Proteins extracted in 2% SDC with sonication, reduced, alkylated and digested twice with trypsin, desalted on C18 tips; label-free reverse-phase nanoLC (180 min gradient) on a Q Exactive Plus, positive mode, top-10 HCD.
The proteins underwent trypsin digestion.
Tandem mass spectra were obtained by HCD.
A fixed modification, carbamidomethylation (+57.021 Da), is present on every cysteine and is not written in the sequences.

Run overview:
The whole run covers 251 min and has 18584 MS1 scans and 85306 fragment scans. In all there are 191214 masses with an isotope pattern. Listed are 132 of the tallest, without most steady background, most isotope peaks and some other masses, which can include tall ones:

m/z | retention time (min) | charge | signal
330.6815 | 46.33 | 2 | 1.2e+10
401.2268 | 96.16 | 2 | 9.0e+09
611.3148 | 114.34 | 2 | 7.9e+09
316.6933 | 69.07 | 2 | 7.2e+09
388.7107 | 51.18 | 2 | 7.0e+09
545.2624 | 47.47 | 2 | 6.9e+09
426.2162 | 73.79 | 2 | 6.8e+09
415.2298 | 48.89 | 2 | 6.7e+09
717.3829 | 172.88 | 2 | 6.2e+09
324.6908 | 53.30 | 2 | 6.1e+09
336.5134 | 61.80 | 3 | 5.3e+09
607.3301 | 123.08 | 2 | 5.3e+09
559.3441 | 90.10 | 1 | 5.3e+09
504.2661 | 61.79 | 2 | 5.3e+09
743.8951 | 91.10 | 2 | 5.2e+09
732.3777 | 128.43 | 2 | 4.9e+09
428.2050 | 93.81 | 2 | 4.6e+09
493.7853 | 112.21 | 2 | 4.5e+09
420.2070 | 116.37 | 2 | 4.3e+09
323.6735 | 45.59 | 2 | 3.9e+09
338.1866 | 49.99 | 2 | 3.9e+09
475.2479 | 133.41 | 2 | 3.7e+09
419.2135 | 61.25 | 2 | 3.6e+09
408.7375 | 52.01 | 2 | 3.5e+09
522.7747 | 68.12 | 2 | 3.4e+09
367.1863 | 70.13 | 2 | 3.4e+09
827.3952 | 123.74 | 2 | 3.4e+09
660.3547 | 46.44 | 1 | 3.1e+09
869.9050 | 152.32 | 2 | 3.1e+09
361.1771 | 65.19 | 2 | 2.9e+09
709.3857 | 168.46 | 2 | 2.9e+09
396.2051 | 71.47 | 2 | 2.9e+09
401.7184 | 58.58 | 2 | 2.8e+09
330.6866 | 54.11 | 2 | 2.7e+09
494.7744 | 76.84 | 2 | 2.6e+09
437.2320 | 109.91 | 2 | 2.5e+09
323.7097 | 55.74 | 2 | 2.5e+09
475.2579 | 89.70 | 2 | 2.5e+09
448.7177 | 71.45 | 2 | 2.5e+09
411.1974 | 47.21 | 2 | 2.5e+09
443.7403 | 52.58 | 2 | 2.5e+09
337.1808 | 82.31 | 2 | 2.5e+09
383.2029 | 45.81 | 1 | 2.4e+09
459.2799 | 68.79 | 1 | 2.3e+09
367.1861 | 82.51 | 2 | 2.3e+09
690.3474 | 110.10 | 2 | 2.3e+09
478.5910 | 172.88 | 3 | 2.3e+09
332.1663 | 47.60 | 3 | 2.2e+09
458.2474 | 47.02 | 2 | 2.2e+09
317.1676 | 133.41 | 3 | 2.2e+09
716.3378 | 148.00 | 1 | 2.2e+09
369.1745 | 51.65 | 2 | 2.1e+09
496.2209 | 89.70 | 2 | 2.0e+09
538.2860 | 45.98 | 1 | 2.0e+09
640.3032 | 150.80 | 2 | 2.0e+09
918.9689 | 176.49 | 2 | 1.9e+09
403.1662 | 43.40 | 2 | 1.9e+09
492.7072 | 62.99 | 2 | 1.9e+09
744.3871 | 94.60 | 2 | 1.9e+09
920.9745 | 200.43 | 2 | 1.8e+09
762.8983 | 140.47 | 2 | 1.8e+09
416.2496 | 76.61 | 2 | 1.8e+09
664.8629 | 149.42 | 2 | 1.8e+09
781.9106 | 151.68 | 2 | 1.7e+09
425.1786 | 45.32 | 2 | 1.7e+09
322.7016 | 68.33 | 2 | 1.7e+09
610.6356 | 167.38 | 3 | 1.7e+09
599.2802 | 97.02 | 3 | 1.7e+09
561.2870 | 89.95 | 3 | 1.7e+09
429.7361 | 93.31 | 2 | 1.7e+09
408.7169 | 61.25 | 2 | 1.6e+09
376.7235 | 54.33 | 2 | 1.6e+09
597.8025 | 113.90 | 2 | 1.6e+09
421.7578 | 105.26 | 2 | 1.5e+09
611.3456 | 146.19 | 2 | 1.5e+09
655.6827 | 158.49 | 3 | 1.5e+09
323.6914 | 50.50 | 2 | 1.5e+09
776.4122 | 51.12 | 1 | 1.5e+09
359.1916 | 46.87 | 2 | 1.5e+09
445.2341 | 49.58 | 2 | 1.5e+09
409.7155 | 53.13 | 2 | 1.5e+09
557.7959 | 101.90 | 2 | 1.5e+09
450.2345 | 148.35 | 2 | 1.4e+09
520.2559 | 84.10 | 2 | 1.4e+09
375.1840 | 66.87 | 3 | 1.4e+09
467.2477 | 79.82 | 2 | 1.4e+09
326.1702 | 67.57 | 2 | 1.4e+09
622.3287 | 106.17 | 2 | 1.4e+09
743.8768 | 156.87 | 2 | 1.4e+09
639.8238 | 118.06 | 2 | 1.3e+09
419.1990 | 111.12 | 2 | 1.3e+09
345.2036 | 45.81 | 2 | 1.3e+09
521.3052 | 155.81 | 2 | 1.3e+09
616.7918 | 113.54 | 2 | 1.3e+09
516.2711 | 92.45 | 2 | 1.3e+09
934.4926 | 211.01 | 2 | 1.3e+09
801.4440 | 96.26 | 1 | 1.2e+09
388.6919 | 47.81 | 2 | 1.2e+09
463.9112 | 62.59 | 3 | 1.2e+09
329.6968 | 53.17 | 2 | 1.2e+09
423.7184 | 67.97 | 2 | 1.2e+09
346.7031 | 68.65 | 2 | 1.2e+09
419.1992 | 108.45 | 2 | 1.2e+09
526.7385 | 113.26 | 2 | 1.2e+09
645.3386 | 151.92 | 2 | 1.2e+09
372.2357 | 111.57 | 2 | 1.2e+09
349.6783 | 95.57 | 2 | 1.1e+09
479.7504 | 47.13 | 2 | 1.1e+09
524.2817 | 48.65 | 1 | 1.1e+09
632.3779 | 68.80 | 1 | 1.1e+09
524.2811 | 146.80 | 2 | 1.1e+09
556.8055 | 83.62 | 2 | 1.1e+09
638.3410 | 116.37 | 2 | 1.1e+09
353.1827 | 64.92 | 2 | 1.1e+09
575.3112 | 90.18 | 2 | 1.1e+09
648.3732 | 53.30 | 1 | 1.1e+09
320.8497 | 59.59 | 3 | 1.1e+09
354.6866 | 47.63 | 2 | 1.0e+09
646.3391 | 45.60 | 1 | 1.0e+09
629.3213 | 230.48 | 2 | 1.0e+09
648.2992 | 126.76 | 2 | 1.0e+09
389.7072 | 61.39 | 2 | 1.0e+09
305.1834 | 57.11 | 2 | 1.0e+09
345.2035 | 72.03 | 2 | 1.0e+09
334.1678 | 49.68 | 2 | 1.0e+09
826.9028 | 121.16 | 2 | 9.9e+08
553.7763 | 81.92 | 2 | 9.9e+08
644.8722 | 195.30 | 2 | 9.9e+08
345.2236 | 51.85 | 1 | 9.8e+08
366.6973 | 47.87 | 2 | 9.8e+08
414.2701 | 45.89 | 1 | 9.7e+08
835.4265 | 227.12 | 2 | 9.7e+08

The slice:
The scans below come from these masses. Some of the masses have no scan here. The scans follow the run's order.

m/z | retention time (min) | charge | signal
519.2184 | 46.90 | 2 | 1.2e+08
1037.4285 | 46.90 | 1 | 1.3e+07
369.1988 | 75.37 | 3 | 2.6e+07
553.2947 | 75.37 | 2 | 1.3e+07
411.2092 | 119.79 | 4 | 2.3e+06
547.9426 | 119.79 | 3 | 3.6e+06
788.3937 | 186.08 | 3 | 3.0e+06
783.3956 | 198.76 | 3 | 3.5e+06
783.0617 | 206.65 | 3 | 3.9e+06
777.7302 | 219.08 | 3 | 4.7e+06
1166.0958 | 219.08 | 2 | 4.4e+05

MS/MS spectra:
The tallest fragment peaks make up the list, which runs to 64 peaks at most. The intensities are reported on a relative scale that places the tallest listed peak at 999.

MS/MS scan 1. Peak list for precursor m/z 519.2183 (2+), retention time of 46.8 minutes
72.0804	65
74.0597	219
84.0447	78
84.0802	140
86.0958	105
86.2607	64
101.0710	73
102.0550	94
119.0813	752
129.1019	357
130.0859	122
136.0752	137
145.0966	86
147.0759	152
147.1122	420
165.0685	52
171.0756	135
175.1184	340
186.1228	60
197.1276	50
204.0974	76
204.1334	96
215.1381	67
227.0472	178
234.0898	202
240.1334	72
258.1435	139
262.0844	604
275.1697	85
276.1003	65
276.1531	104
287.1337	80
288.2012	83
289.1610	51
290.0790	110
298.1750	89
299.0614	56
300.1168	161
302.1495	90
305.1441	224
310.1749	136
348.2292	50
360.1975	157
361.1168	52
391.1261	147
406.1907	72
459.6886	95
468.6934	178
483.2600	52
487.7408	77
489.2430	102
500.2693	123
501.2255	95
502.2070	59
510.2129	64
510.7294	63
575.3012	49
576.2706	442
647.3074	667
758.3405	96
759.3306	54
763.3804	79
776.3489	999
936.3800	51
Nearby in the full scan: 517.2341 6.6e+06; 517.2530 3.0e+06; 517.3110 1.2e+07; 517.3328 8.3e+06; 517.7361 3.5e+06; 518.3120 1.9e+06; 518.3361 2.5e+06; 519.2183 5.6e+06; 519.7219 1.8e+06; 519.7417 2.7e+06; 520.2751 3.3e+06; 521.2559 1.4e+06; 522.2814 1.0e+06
Potential peptides:
- TCEASEANR (99%)
Interpreted peaks:
a(1): 74.0597
Imm-E-H2O: 84.0447
Imm-E: 102.0550
y(1): 175.1184
a(2): 234.0898
b(2): 262.0844
y(2): 289.1610
int. CE: 290.0790
y(3): 360.1975
int. CEA: 361.1168
b(3): 391.1261
y(8)-H2O^2: 459.6886
y(8)^2: 468.6934
y(4): 489.2430
precursor-H2O^2: 510.2129
y(5): 576.2706
y(6): 647.3074
y(7)-H2O: 758.3405
y(7)-NH3: 759.3306
y(7): 776.3489
y(8): 936.3800

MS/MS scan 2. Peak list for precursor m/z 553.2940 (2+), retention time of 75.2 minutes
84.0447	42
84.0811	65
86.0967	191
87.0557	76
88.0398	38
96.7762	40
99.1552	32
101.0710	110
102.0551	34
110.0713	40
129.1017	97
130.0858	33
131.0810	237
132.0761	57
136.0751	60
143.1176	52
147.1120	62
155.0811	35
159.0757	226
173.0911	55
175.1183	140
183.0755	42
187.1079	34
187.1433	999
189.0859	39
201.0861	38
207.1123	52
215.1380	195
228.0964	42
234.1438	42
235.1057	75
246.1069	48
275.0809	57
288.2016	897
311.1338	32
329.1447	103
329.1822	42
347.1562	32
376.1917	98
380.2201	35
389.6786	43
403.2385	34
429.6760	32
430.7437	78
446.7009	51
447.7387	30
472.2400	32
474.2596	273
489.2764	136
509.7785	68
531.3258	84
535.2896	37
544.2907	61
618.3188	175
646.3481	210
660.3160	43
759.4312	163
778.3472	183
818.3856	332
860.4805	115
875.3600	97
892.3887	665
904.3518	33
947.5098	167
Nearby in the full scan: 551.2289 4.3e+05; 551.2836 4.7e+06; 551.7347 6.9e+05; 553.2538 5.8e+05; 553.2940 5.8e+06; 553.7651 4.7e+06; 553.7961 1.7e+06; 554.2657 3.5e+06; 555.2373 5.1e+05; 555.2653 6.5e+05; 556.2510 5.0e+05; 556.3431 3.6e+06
Potential peptides:
- SASTLDKDLR (99%)
Interpreted peaks:
Imm-K-NH3: 84.0811
Imm-L/I: 86.0967
Imm-D: 88.0398
a(2): 131.0810
b(2): 159.0757
y(1): 175.1183
int. TL-CO: 187.1433
int. ST: 189.0859
int. TL: 215.1380
b(3)-H2O: 228.0964
b(3): 246.1069
y(2): 288.2016
b(4)-H2O: 329.1447
b(4): 347.1562
y(6)^2: 380.2201
y(7)^2: 430.7437
int. LDKD: 472.2400
y(8)^2: 474.2596
y(9)^2: 509.7785
y(4): 531.3258
precursor-H2O^2: 544.2907
y(5): 646.3481
y(6): 759.4312
b(8): 818.3856
y(7): 860.4805
y(8): 947.5098

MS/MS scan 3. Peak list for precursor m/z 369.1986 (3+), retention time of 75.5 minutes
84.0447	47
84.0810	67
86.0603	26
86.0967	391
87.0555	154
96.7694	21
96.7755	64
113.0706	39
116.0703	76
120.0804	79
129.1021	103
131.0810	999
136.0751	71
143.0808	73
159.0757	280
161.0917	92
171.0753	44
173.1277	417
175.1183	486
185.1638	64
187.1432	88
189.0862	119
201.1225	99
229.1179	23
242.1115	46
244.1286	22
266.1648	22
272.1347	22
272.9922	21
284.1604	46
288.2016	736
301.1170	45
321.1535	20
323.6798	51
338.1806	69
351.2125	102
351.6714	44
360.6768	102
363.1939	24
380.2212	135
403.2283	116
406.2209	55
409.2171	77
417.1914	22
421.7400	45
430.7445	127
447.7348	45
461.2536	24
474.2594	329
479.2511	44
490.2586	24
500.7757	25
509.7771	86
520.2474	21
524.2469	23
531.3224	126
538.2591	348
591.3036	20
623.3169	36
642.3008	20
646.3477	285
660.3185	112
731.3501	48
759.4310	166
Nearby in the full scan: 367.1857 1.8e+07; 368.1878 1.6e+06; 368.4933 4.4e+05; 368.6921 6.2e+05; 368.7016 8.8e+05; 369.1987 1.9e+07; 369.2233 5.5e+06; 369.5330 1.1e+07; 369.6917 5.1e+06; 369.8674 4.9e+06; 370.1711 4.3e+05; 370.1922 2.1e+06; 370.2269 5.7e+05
Same neutral mass as scan 2, in a different charge state and at about the same time. Recurring here: scan 2's y(2), y(4), y(5), y(6), y(6)^2, y(7)^2, y(8)^2 and y(9)^2.
Potential peptides:
- SASTLDKDLR (99%)
Interpreted peaks:
Imm-K-NH3: 84.0810
Imm-L/I: 86.0967
a(2): 131.0810
b(2): 159.0757
int. ST-CO: 161.0917
int. ST-H2O: 171.0753
y(1): 175.1183
int. ST: 189.0862
int. LD-CO: 201.1225
int. LD: 229.1179
int. DK: 244.1286
y(4)^2: 266.1648
y(2): 288.2016
y(5)^2: 323.6798
precursor-H2O^3: 363.1939
y(6)^2: 380.2212
y(3): 403.2283
y(7)-H2O^2: 421.7400
y(7)^2: 430.7445
y(8)^2: 474.2594
y(9)-H2O^2: 500.7757
y(9)^2: 509.7771
y(4): 531.3224
y(5): 646.3477
y(6): 759.4310

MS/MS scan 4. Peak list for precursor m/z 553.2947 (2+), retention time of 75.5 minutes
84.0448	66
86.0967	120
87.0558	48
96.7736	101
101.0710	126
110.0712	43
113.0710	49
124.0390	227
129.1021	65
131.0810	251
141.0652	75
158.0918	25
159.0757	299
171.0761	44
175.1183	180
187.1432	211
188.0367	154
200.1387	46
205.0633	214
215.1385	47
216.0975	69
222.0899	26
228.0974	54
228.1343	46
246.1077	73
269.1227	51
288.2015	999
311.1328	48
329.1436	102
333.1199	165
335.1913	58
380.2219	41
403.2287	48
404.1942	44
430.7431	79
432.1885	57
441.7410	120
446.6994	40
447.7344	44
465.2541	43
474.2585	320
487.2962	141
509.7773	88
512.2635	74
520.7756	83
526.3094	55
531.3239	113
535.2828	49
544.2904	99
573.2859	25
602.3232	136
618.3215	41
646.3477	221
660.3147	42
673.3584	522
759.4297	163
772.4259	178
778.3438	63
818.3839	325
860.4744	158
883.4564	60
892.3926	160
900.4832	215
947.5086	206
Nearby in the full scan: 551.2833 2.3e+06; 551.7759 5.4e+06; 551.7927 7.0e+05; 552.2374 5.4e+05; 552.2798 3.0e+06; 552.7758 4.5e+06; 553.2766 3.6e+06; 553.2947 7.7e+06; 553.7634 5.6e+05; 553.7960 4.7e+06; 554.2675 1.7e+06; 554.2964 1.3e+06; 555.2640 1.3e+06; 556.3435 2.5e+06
The same neutral mass as scan 3, in a different charge state and at about the same time. The peaks in common include that scan's y(3), y(4), y(5), y(6), y(6)^2, y(7)^2, y(8)^2 and y(9)^2.
Potential peptides:
- SASTLDKDLR (99%)
Interpreted peaks:
Imm-L/I: 86.0967
a(2): 131.0810
b(2)-H2O: 141.0652
y(1)-NH3: 158.0918
b(2): 159.0757
y(1): 175.1183
int. TL-CO: 187.1432
int. TL: 215.1385
b(3)-H2O: 228.0974
b(3): 246.1077
y(2): 288.2015
b(4)-H2O: 329.1436
y(6)^2: 380.2219
y(3): 403.2287
y(7)^2: 430.7431
y(8)-H2O^2: 465.2541
y(8)^2: 474.2585
y(9)^2: 509.7773
y(4): 531.3239
precursor-H2O^2: 544.2904
y(5): 646.3477
y(6): 759.4297
b(8): 818.3839
y(7): 860.4744
y(8): 947.5086

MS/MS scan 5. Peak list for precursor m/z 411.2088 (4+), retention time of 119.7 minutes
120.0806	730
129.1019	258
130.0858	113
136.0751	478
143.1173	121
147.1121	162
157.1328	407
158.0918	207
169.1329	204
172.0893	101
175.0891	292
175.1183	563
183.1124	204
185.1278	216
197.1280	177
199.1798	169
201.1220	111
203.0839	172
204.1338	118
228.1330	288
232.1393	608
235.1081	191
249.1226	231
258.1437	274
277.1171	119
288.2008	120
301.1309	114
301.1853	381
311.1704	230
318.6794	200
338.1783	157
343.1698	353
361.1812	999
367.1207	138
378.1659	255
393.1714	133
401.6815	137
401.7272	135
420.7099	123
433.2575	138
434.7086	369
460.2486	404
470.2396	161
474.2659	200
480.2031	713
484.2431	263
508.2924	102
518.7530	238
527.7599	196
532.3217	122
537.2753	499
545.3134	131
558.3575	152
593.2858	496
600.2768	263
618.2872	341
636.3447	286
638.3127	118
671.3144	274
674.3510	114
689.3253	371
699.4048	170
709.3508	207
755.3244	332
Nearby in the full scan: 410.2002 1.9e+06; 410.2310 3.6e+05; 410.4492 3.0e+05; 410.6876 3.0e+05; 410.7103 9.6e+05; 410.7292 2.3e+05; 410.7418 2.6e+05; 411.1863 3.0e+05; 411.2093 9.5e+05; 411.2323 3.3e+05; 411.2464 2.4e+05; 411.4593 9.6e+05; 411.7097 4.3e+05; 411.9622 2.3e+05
Potential peptides:
- YSHVMHIVSQVEGR (99%)
Interpreted peaks:
Imm-Y: 136.0751
y(1)-NH3: 158.0918
y(3)-H2O^2: 172.0893
y(1): 175.1183
y(2): 232.1393
y(3)-H2O: 343.1698
y(3): 361.1812
b(6)^2: 378.1659
b(7)^2: 434.7086
y(4): 460.2486
b(8)^2: 484.2431
b(9)-H2O^2: 518.7530
b(9)^2: 527.7599
b(6): 755.3244

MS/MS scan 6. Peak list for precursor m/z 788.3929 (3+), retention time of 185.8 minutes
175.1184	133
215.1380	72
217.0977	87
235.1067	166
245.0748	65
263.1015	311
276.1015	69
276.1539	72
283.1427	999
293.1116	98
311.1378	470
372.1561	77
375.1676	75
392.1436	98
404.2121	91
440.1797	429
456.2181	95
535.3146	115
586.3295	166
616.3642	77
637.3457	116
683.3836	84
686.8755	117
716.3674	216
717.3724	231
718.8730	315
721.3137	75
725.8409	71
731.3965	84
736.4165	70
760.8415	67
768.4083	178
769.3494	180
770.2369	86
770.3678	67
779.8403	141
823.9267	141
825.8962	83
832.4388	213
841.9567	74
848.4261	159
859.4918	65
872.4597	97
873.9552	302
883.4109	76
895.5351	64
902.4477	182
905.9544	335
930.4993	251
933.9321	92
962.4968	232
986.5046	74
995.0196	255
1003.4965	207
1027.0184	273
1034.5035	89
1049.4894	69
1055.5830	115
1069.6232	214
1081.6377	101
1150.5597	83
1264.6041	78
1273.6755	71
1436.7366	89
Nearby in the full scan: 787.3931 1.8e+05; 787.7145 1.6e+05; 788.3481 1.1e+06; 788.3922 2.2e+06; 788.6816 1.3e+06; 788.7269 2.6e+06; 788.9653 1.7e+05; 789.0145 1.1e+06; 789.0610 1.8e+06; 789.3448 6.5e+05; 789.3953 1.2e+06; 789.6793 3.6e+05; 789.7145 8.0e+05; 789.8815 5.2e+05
Potential peptides:
- FYEIM(ox)QVYGM(ox)PLKDVIQEK (99%)
Interpreted peaks:
int. M(ox)Q: 276.1015
y(2): 276.1539
a(2): 283.1427
int. YE: 293.1116
b(2): 311.1378
int. M(ox)QV: 375.1676
y(3): 404.2121
b(3): 440.1797
y(9)^2: 535.3146
y(5): 616.3642
y(11)^2: 637.3457
y(12)-CH4SO^2: 686.8755
y(12)^2: 718.8730
y(6): 731.3965
y(13)^2: 768.4083
y(14)-NH3^2: 823.9267
y(14)^2: 832.4388
y(7): 859.4918
y(15)-CH4SO^2: 873.9552
y(15)^2: 905.9544
y(16)-CH4SO^2: 930.4993
y(16)^2: 962.4968
y(17)-CH4SO^2: 995.0196
y(17)^2: 1027.0184
y(9): 1069.6232
y(11): 1273.6755
y(12): 1436.7366

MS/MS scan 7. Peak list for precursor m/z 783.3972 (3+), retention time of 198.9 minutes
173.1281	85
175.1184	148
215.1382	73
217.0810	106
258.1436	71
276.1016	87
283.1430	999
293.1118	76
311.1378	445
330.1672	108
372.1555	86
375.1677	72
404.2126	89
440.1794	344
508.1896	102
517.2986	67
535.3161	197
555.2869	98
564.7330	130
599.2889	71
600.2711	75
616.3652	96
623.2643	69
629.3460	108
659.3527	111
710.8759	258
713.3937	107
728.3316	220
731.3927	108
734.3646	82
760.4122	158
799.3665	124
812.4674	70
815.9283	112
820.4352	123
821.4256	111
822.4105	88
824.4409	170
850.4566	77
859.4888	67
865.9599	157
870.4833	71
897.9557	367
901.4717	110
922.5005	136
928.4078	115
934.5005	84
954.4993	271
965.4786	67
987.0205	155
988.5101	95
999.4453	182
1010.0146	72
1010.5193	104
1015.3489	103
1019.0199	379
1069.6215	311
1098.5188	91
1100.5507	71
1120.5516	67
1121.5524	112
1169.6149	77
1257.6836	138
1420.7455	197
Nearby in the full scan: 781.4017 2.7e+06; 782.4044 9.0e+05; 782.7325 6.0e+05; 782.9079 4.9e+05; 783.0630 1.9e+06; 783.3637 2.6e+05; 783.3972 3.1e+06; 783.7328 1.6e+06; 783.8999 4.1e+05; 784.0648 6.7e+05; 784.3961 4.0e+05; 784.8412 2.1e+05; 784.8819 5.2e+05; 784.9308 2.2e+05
Potential peptides:
- FYEIM(ox)QVYGMPLKDVIQEK at M+1 (99%)
Interpreted peaks:
y(2)-H2O: 258.1436
int. M(ox)Q: 276.1016
a(2): 283.1430
int. YE: 293.1118
b(2): 311.1378
int. M(ox)QV: 375.1677
y(3): 404.2126
b(3): 440.1794
y(4): 517.2986
y(9)^2: 535.3161
y(5): 616.3652
y(11)^2: 629.3460
y(12)^2: 710.8759
y(6): 731.3927
y(13)^2: 760.4122
y(14)-NH3^2: 815.9283
y(14)^2: 824.4409
y(7): 859.4888
y(15)-CH4SO^2: 865.9599
y(15)^2: 897.9557
y(16)-CH4SO^2: 922.5005
y(16)^2: 954.4993
y(17)-CH4SO^2: 987.0205
y(17)-H2O^2: 1010.0146
y(17)-H2O^2 13C: 1010.5193
y(17)^2: 1019.0199
y(9): 1069.6215
y(18)^2: 1100.5507
y(11): 1257.6836
y(12): 1420.7455

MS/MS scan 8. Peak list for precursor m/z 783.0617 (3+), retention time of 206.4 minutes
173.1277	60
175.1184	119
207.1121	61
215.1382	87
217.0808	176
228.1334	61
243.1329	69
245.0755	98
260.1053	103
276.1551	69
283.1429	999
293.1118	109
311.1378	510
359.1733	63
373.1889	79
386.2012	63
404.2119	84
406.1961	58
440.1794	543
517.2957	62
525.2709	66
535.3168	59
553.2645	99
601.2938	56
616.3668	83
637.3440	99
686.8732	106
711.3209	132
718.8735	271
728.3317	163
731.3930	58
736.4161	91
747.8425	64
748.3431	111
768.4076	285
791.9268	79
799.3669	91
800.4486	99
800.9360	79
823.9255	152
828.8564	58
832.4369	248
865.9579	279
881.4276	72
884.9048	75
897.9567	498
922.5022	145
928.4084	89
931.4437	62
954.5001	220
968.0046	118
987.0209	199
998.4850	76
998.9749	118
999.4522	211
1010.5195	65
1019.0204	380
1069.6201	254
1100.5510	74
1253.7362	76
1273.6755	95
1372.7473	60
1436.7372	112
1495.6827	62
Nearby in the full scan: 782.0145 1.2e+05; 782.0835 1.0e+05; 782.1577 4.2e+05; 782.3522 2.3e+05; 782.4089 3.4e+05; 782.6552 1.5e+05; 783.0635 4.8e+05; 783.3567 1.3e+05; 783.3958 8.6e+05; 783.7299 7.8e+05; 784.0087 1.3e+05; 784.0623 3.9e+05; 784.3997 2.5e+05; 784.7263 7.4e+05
Against scan 6, this peptide measures about 15.99 Da lighter. Recurring here: that scan's y(9), y(9)^2, y(11), y(11)^2, y(12), y(12)^2, y(13)^2 and y(14)^2. Moved by the same mass, divided by the ion's charge: scan 6's y(15)^2 to 897.9567, y(16)^2 to 954.5001, y(17)^2 to 1019.0204.
Potential peptides:
- FYEIMQVYGM(ox)PLKDVIQEK (99%)
Interpreted peaks:
int. EI-CO: 215.1382
int. QV: 228.1334
int. EI: 243.1329
int. MQ: 260.1053
y(2): 276.1551
a(2): 283.1429
int. YE: 293.1118
b(2): 311.1378
int. MQV: 359.1733
int. IMQ: 373.1889
y(3)-H2O: 386.2012
y(3): 404.2119
int. YEI: 406.1961
b(3): 440.1794
y(4): 517.2957
a(4): 525.2709
y(9)^2: 535.3168
b(4): 553.2645
y(5): 616.3668
y(11)^2: 637.3440
y(12)-CH4SO^2: 686.8732
y(12)^2: 718.8735
y(6): 731.3930
y(13)^2: 768.4076
y(14)-NH3^2: 823.9255
y(14)^2: 832.4369
y(15)-CH4SO^2: 865.9579
y(15)^2: 897.9567
y(16)-CH4SO^2: 922.5022
y(16)^2: 954.5001
y(17)-CH4SO^2: 987.0209
y(17)^2: 1019.0204
y(9): 1069.6201
y(18)^2: 1100.5510
y(11): 1273.6755
y(12)-CH4SO: 1372.7473
y(12): 1436.7372

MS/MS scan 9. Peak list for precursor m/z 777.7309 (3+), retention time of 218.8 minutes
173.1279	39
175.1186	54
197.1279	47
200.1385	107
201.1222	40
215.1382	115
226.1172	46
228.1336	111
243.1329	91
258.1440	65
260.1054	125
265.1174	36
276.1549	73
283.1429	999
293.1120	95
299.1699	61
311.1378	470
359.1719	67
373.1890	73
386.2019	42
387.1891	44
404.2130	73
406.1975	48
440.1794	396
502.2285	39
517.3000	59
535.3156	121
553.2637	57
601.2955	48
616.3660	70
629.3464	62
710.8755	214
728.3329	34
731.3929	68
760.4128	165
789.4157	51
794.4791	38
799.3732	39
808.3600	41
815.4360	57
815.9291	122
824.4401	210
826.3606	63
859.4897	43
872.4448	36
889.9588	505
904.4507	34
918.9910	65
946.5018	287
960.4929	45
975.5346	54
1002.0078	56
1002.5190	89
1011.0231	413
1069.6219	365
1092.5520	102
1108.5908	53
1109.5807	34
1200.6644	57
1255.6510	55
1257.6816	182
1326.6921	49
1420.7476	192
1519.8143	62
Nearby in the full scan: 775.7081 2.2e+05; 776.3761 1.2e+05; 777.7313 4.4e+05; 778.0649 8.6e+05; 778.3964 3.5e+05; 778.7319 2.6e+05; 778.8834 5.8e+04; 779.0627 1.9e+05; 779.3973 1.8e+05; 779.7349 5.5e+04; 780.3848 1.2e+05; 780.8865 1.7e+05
Against scan 8, this peptide measures about 15.99 Da lighter. The peaks in common include that scan's b(4), y(2), y(3), y(4), y(5), y(6), y(9) and y(9)^2. Shifted by that mass, divided by the ion's charge: scan 8's y(11) to 1257.6816, y(11)^2 to 629.3464, y(12) to 1420.7476, y(12)^2 to 710.8755, y(13)^2 to 760.4128.
Potential peptides:
- FYEIMQVYGMPLKDVIQEK (99%)
Interpreted peaks:
int. QV-CO: 200.1385
int. EI-CO: 215.1382
int. QV: 228.1336
int. EI: 243.1329
y(2)-H2O: 258.1440
int. MQ: 260.1054
int. YE-CO: 265.1174
y(2): 276.1549
a(2): 283.1429
int. YE: 293.1120
b(2): 311.1378
int. MQV: 359.1719
int. IMQ: 373.1890
y(3)-H2O: 386.2019
y(3)-NH3: 387.1891
y(3): 404.2130
int. YEI: 406.1975
b(3): 440.1794
int. EIMQ: 502.2285
y(4): 517.3000
y(9)^2: 535.3156
b(4): 553.2637
y(5): 616.3660
y(11)^2: 629.3464
y(12)^2: 710.8755
y(6): 731.3929
y(13)^2: 760.4128
y(14)-H2O^2: 815.4360
y(14)-NH3^2: 815.9291
y(14)^2: 824.4401
y(7): 859.4897
y(15)^2: 889.9588
y(16)^2: 946.5018
y(17)-H2O^2: 1002.0078
y(17)-NH3^2: 1002.5190
y(17)^2: 1011.0231
y(9): 1069.6219
y(18)^2: 1092.5520
y(10): 1200.6644
y(11): 1257.6816
y(12): 1420.7476
y(13): 1519.8143

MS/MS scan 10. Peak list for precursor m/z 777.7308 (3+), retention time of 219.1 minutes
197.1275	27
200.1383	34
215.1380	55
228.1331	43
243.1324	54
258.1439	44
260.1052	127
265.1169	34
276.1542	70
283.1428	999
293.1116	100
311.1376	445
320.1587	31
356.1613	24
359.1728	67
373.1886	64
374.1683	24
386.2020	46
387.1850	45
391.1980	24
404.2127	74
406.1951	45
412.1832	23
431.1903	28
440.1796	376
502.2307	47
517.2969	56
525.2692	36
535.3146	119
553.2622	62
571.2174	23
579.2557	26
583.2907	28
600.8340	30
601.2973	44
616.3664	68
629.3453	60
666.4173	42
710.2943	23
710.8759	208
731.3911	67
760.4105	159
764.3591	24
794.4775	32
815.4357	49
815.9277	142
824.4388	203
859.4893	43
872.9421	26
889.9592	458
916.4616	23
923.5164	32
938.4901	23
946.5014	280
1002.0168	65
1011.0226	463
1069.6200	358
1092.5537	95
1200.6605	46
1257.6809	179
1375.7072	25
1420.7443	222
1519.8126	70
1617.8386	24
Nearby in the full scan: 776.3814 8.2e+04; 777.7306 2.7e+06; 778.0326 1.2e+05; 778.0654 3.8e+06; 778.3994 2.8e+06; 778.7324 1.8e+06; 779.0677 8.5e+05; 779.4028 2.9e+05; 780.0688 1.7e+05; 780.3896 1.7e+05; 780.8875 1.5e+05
Same precursor as scan 9 and at about the same time. Shared peaks include that scan's y(12)^2, y(13), y(13)^2, y(14)^2, y(15)^2, y(16)^2, y(17)^2 and y(18)^2.
Potential peptides:
- FYEIMQVYGMPLKDVIQEK (99%)
Interpreted peaks:
int. QV-CO: 200.1383
int. EI-CO: 215.1380
int. QV: 228.1331
int. EI: 243.1324
y(2)-H2O: 258.1439
int. MQ: 260.1052
int. YE-CO: 265.1169
y(2): 276.1542
a(2): 283.1428
int. YE: 293.1116
b(2): 311.1376
int. VYG: 320.1587
int. MQV: 359.1728
int. IMQ: 373.1886
y(3)-H2O: 386.2020
y(3)-NH3: 387.1850
int. QVY: 391.1980
y(3): 404.2127
int. YEI: 406.1951
a(3): 412.1832
b(3): 440.1796
int. EIMQ: 502.2307
y(4): 517.2969
a(4): 525.2692
y(9)^2: 535.3146
b(4): 553.2622
y(10)^2: 600.8340
y(5): 616.3664
y(11)^2: 629.3453
int. PLKDVI: 666.4173
y(12)^2: 710.8759
y(6): 731.3911
y(13)^2: 760.4105
y(14)-H2O^2: 815.4357
y(14)-NH3^2: 815.9277
y(14)^2: 824.4388
y(7): 859.4893
y(15)^2: 889.9592
y(16)^2: 946.5014
y(17)-H2O^2: 1002.0168
y(17)^2: 1011.0226
y(9): 1069.6200
y(18)^2: 1092.5537
y(10): 1200.6605
y(11): 1257.6809
y(12): 1420.7443
y(13): 1519.8126

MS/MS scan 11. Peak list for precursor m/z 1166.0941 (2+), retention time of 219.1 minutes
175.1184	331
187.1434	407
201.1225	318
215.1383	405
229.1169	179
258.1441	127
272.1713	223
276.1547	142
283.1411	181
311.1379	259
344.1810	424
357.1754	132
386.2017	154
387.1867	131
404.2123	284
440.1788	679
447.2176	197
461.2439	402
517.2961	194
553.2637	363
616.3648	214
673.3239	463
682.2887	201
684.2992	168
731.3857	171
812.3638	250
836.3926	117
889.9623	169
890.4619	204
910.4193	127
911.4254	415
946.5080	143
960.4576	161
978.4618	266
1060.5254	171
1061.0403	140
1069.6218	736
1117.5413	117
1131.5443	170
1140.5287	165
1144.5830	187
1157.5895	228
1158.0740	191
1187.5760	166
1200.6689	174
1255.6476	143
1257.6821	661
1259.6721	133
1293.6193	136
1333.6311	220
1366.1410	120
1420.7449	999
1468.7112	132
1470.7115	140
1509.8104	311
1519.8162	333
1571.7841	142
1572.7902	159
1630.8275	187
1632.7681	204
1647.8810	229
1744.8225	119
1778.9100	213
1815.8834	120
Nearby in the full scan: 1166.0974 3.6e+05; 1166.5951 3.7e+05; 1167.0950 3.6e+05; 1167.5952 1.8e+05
The same neutral mass as scan 9, in a different charge state and at about the same time. Shared peaks include that scan's y(6), y(9), y(10), y(11), y(12), y(13), y(15)^2 and y(16)^2.
Potential peptides:
- FYEIMQVYGMPLKDVIQEK (99%)
Interpreted peaks:
y(2)-H2O: 258.1441
y(2): 276.1547
a(2): 283.1411
b(2): 311.1379
y(3)-H2O: 386.2017
y(3)-NH3: 387.1867
y(3): 404.2123
b(3): 440.1788
y(4): 517.2961
b(4): 553.2637
y(5): 616.3648
b(5): 684.2992
y(6): 731.3857
b(6): 812.3638
y(15)^2: 889.9623
y(15)^2 13C: 890.4619
b(7): 911.4254
y(16)^2: 946.5080
y(9): 1069.6218
y(10): 1200.6689
y(11): 1257.6821
y(12): 1420.7449
y(13): 1519.8162
y(14): 1647.8810
y(15): 1778.9100

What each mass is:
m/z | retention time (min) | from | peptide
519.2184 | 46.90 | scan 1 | TCEASEANR
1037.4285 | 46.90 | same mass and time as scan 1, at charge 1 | TCEASEANR
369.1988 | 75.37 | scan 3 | SASTLDKDLR
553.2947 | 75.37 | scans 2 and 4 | SASTLDKDLR
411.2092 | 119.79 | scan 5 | YSHVMHIVSQVEGR
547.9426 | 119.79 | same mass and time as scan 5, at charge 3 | YSHVMHIVSQVEGR
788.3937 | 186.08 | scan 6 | FYEIM(ox)QVYGM(ox)PLKDVIQEK
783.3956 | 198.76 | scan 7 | FYEIM(ox)QVYGMPLKDVIQEK at M+1
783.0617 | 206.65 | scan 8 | FYEIMQVYGM(ox)PLKDVIQEK
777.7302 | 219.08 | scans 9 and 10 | FYEIMQVYGMPLKDVIQEK
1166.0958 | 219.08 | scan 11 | FYEIMQVYGMPLKDVIQEK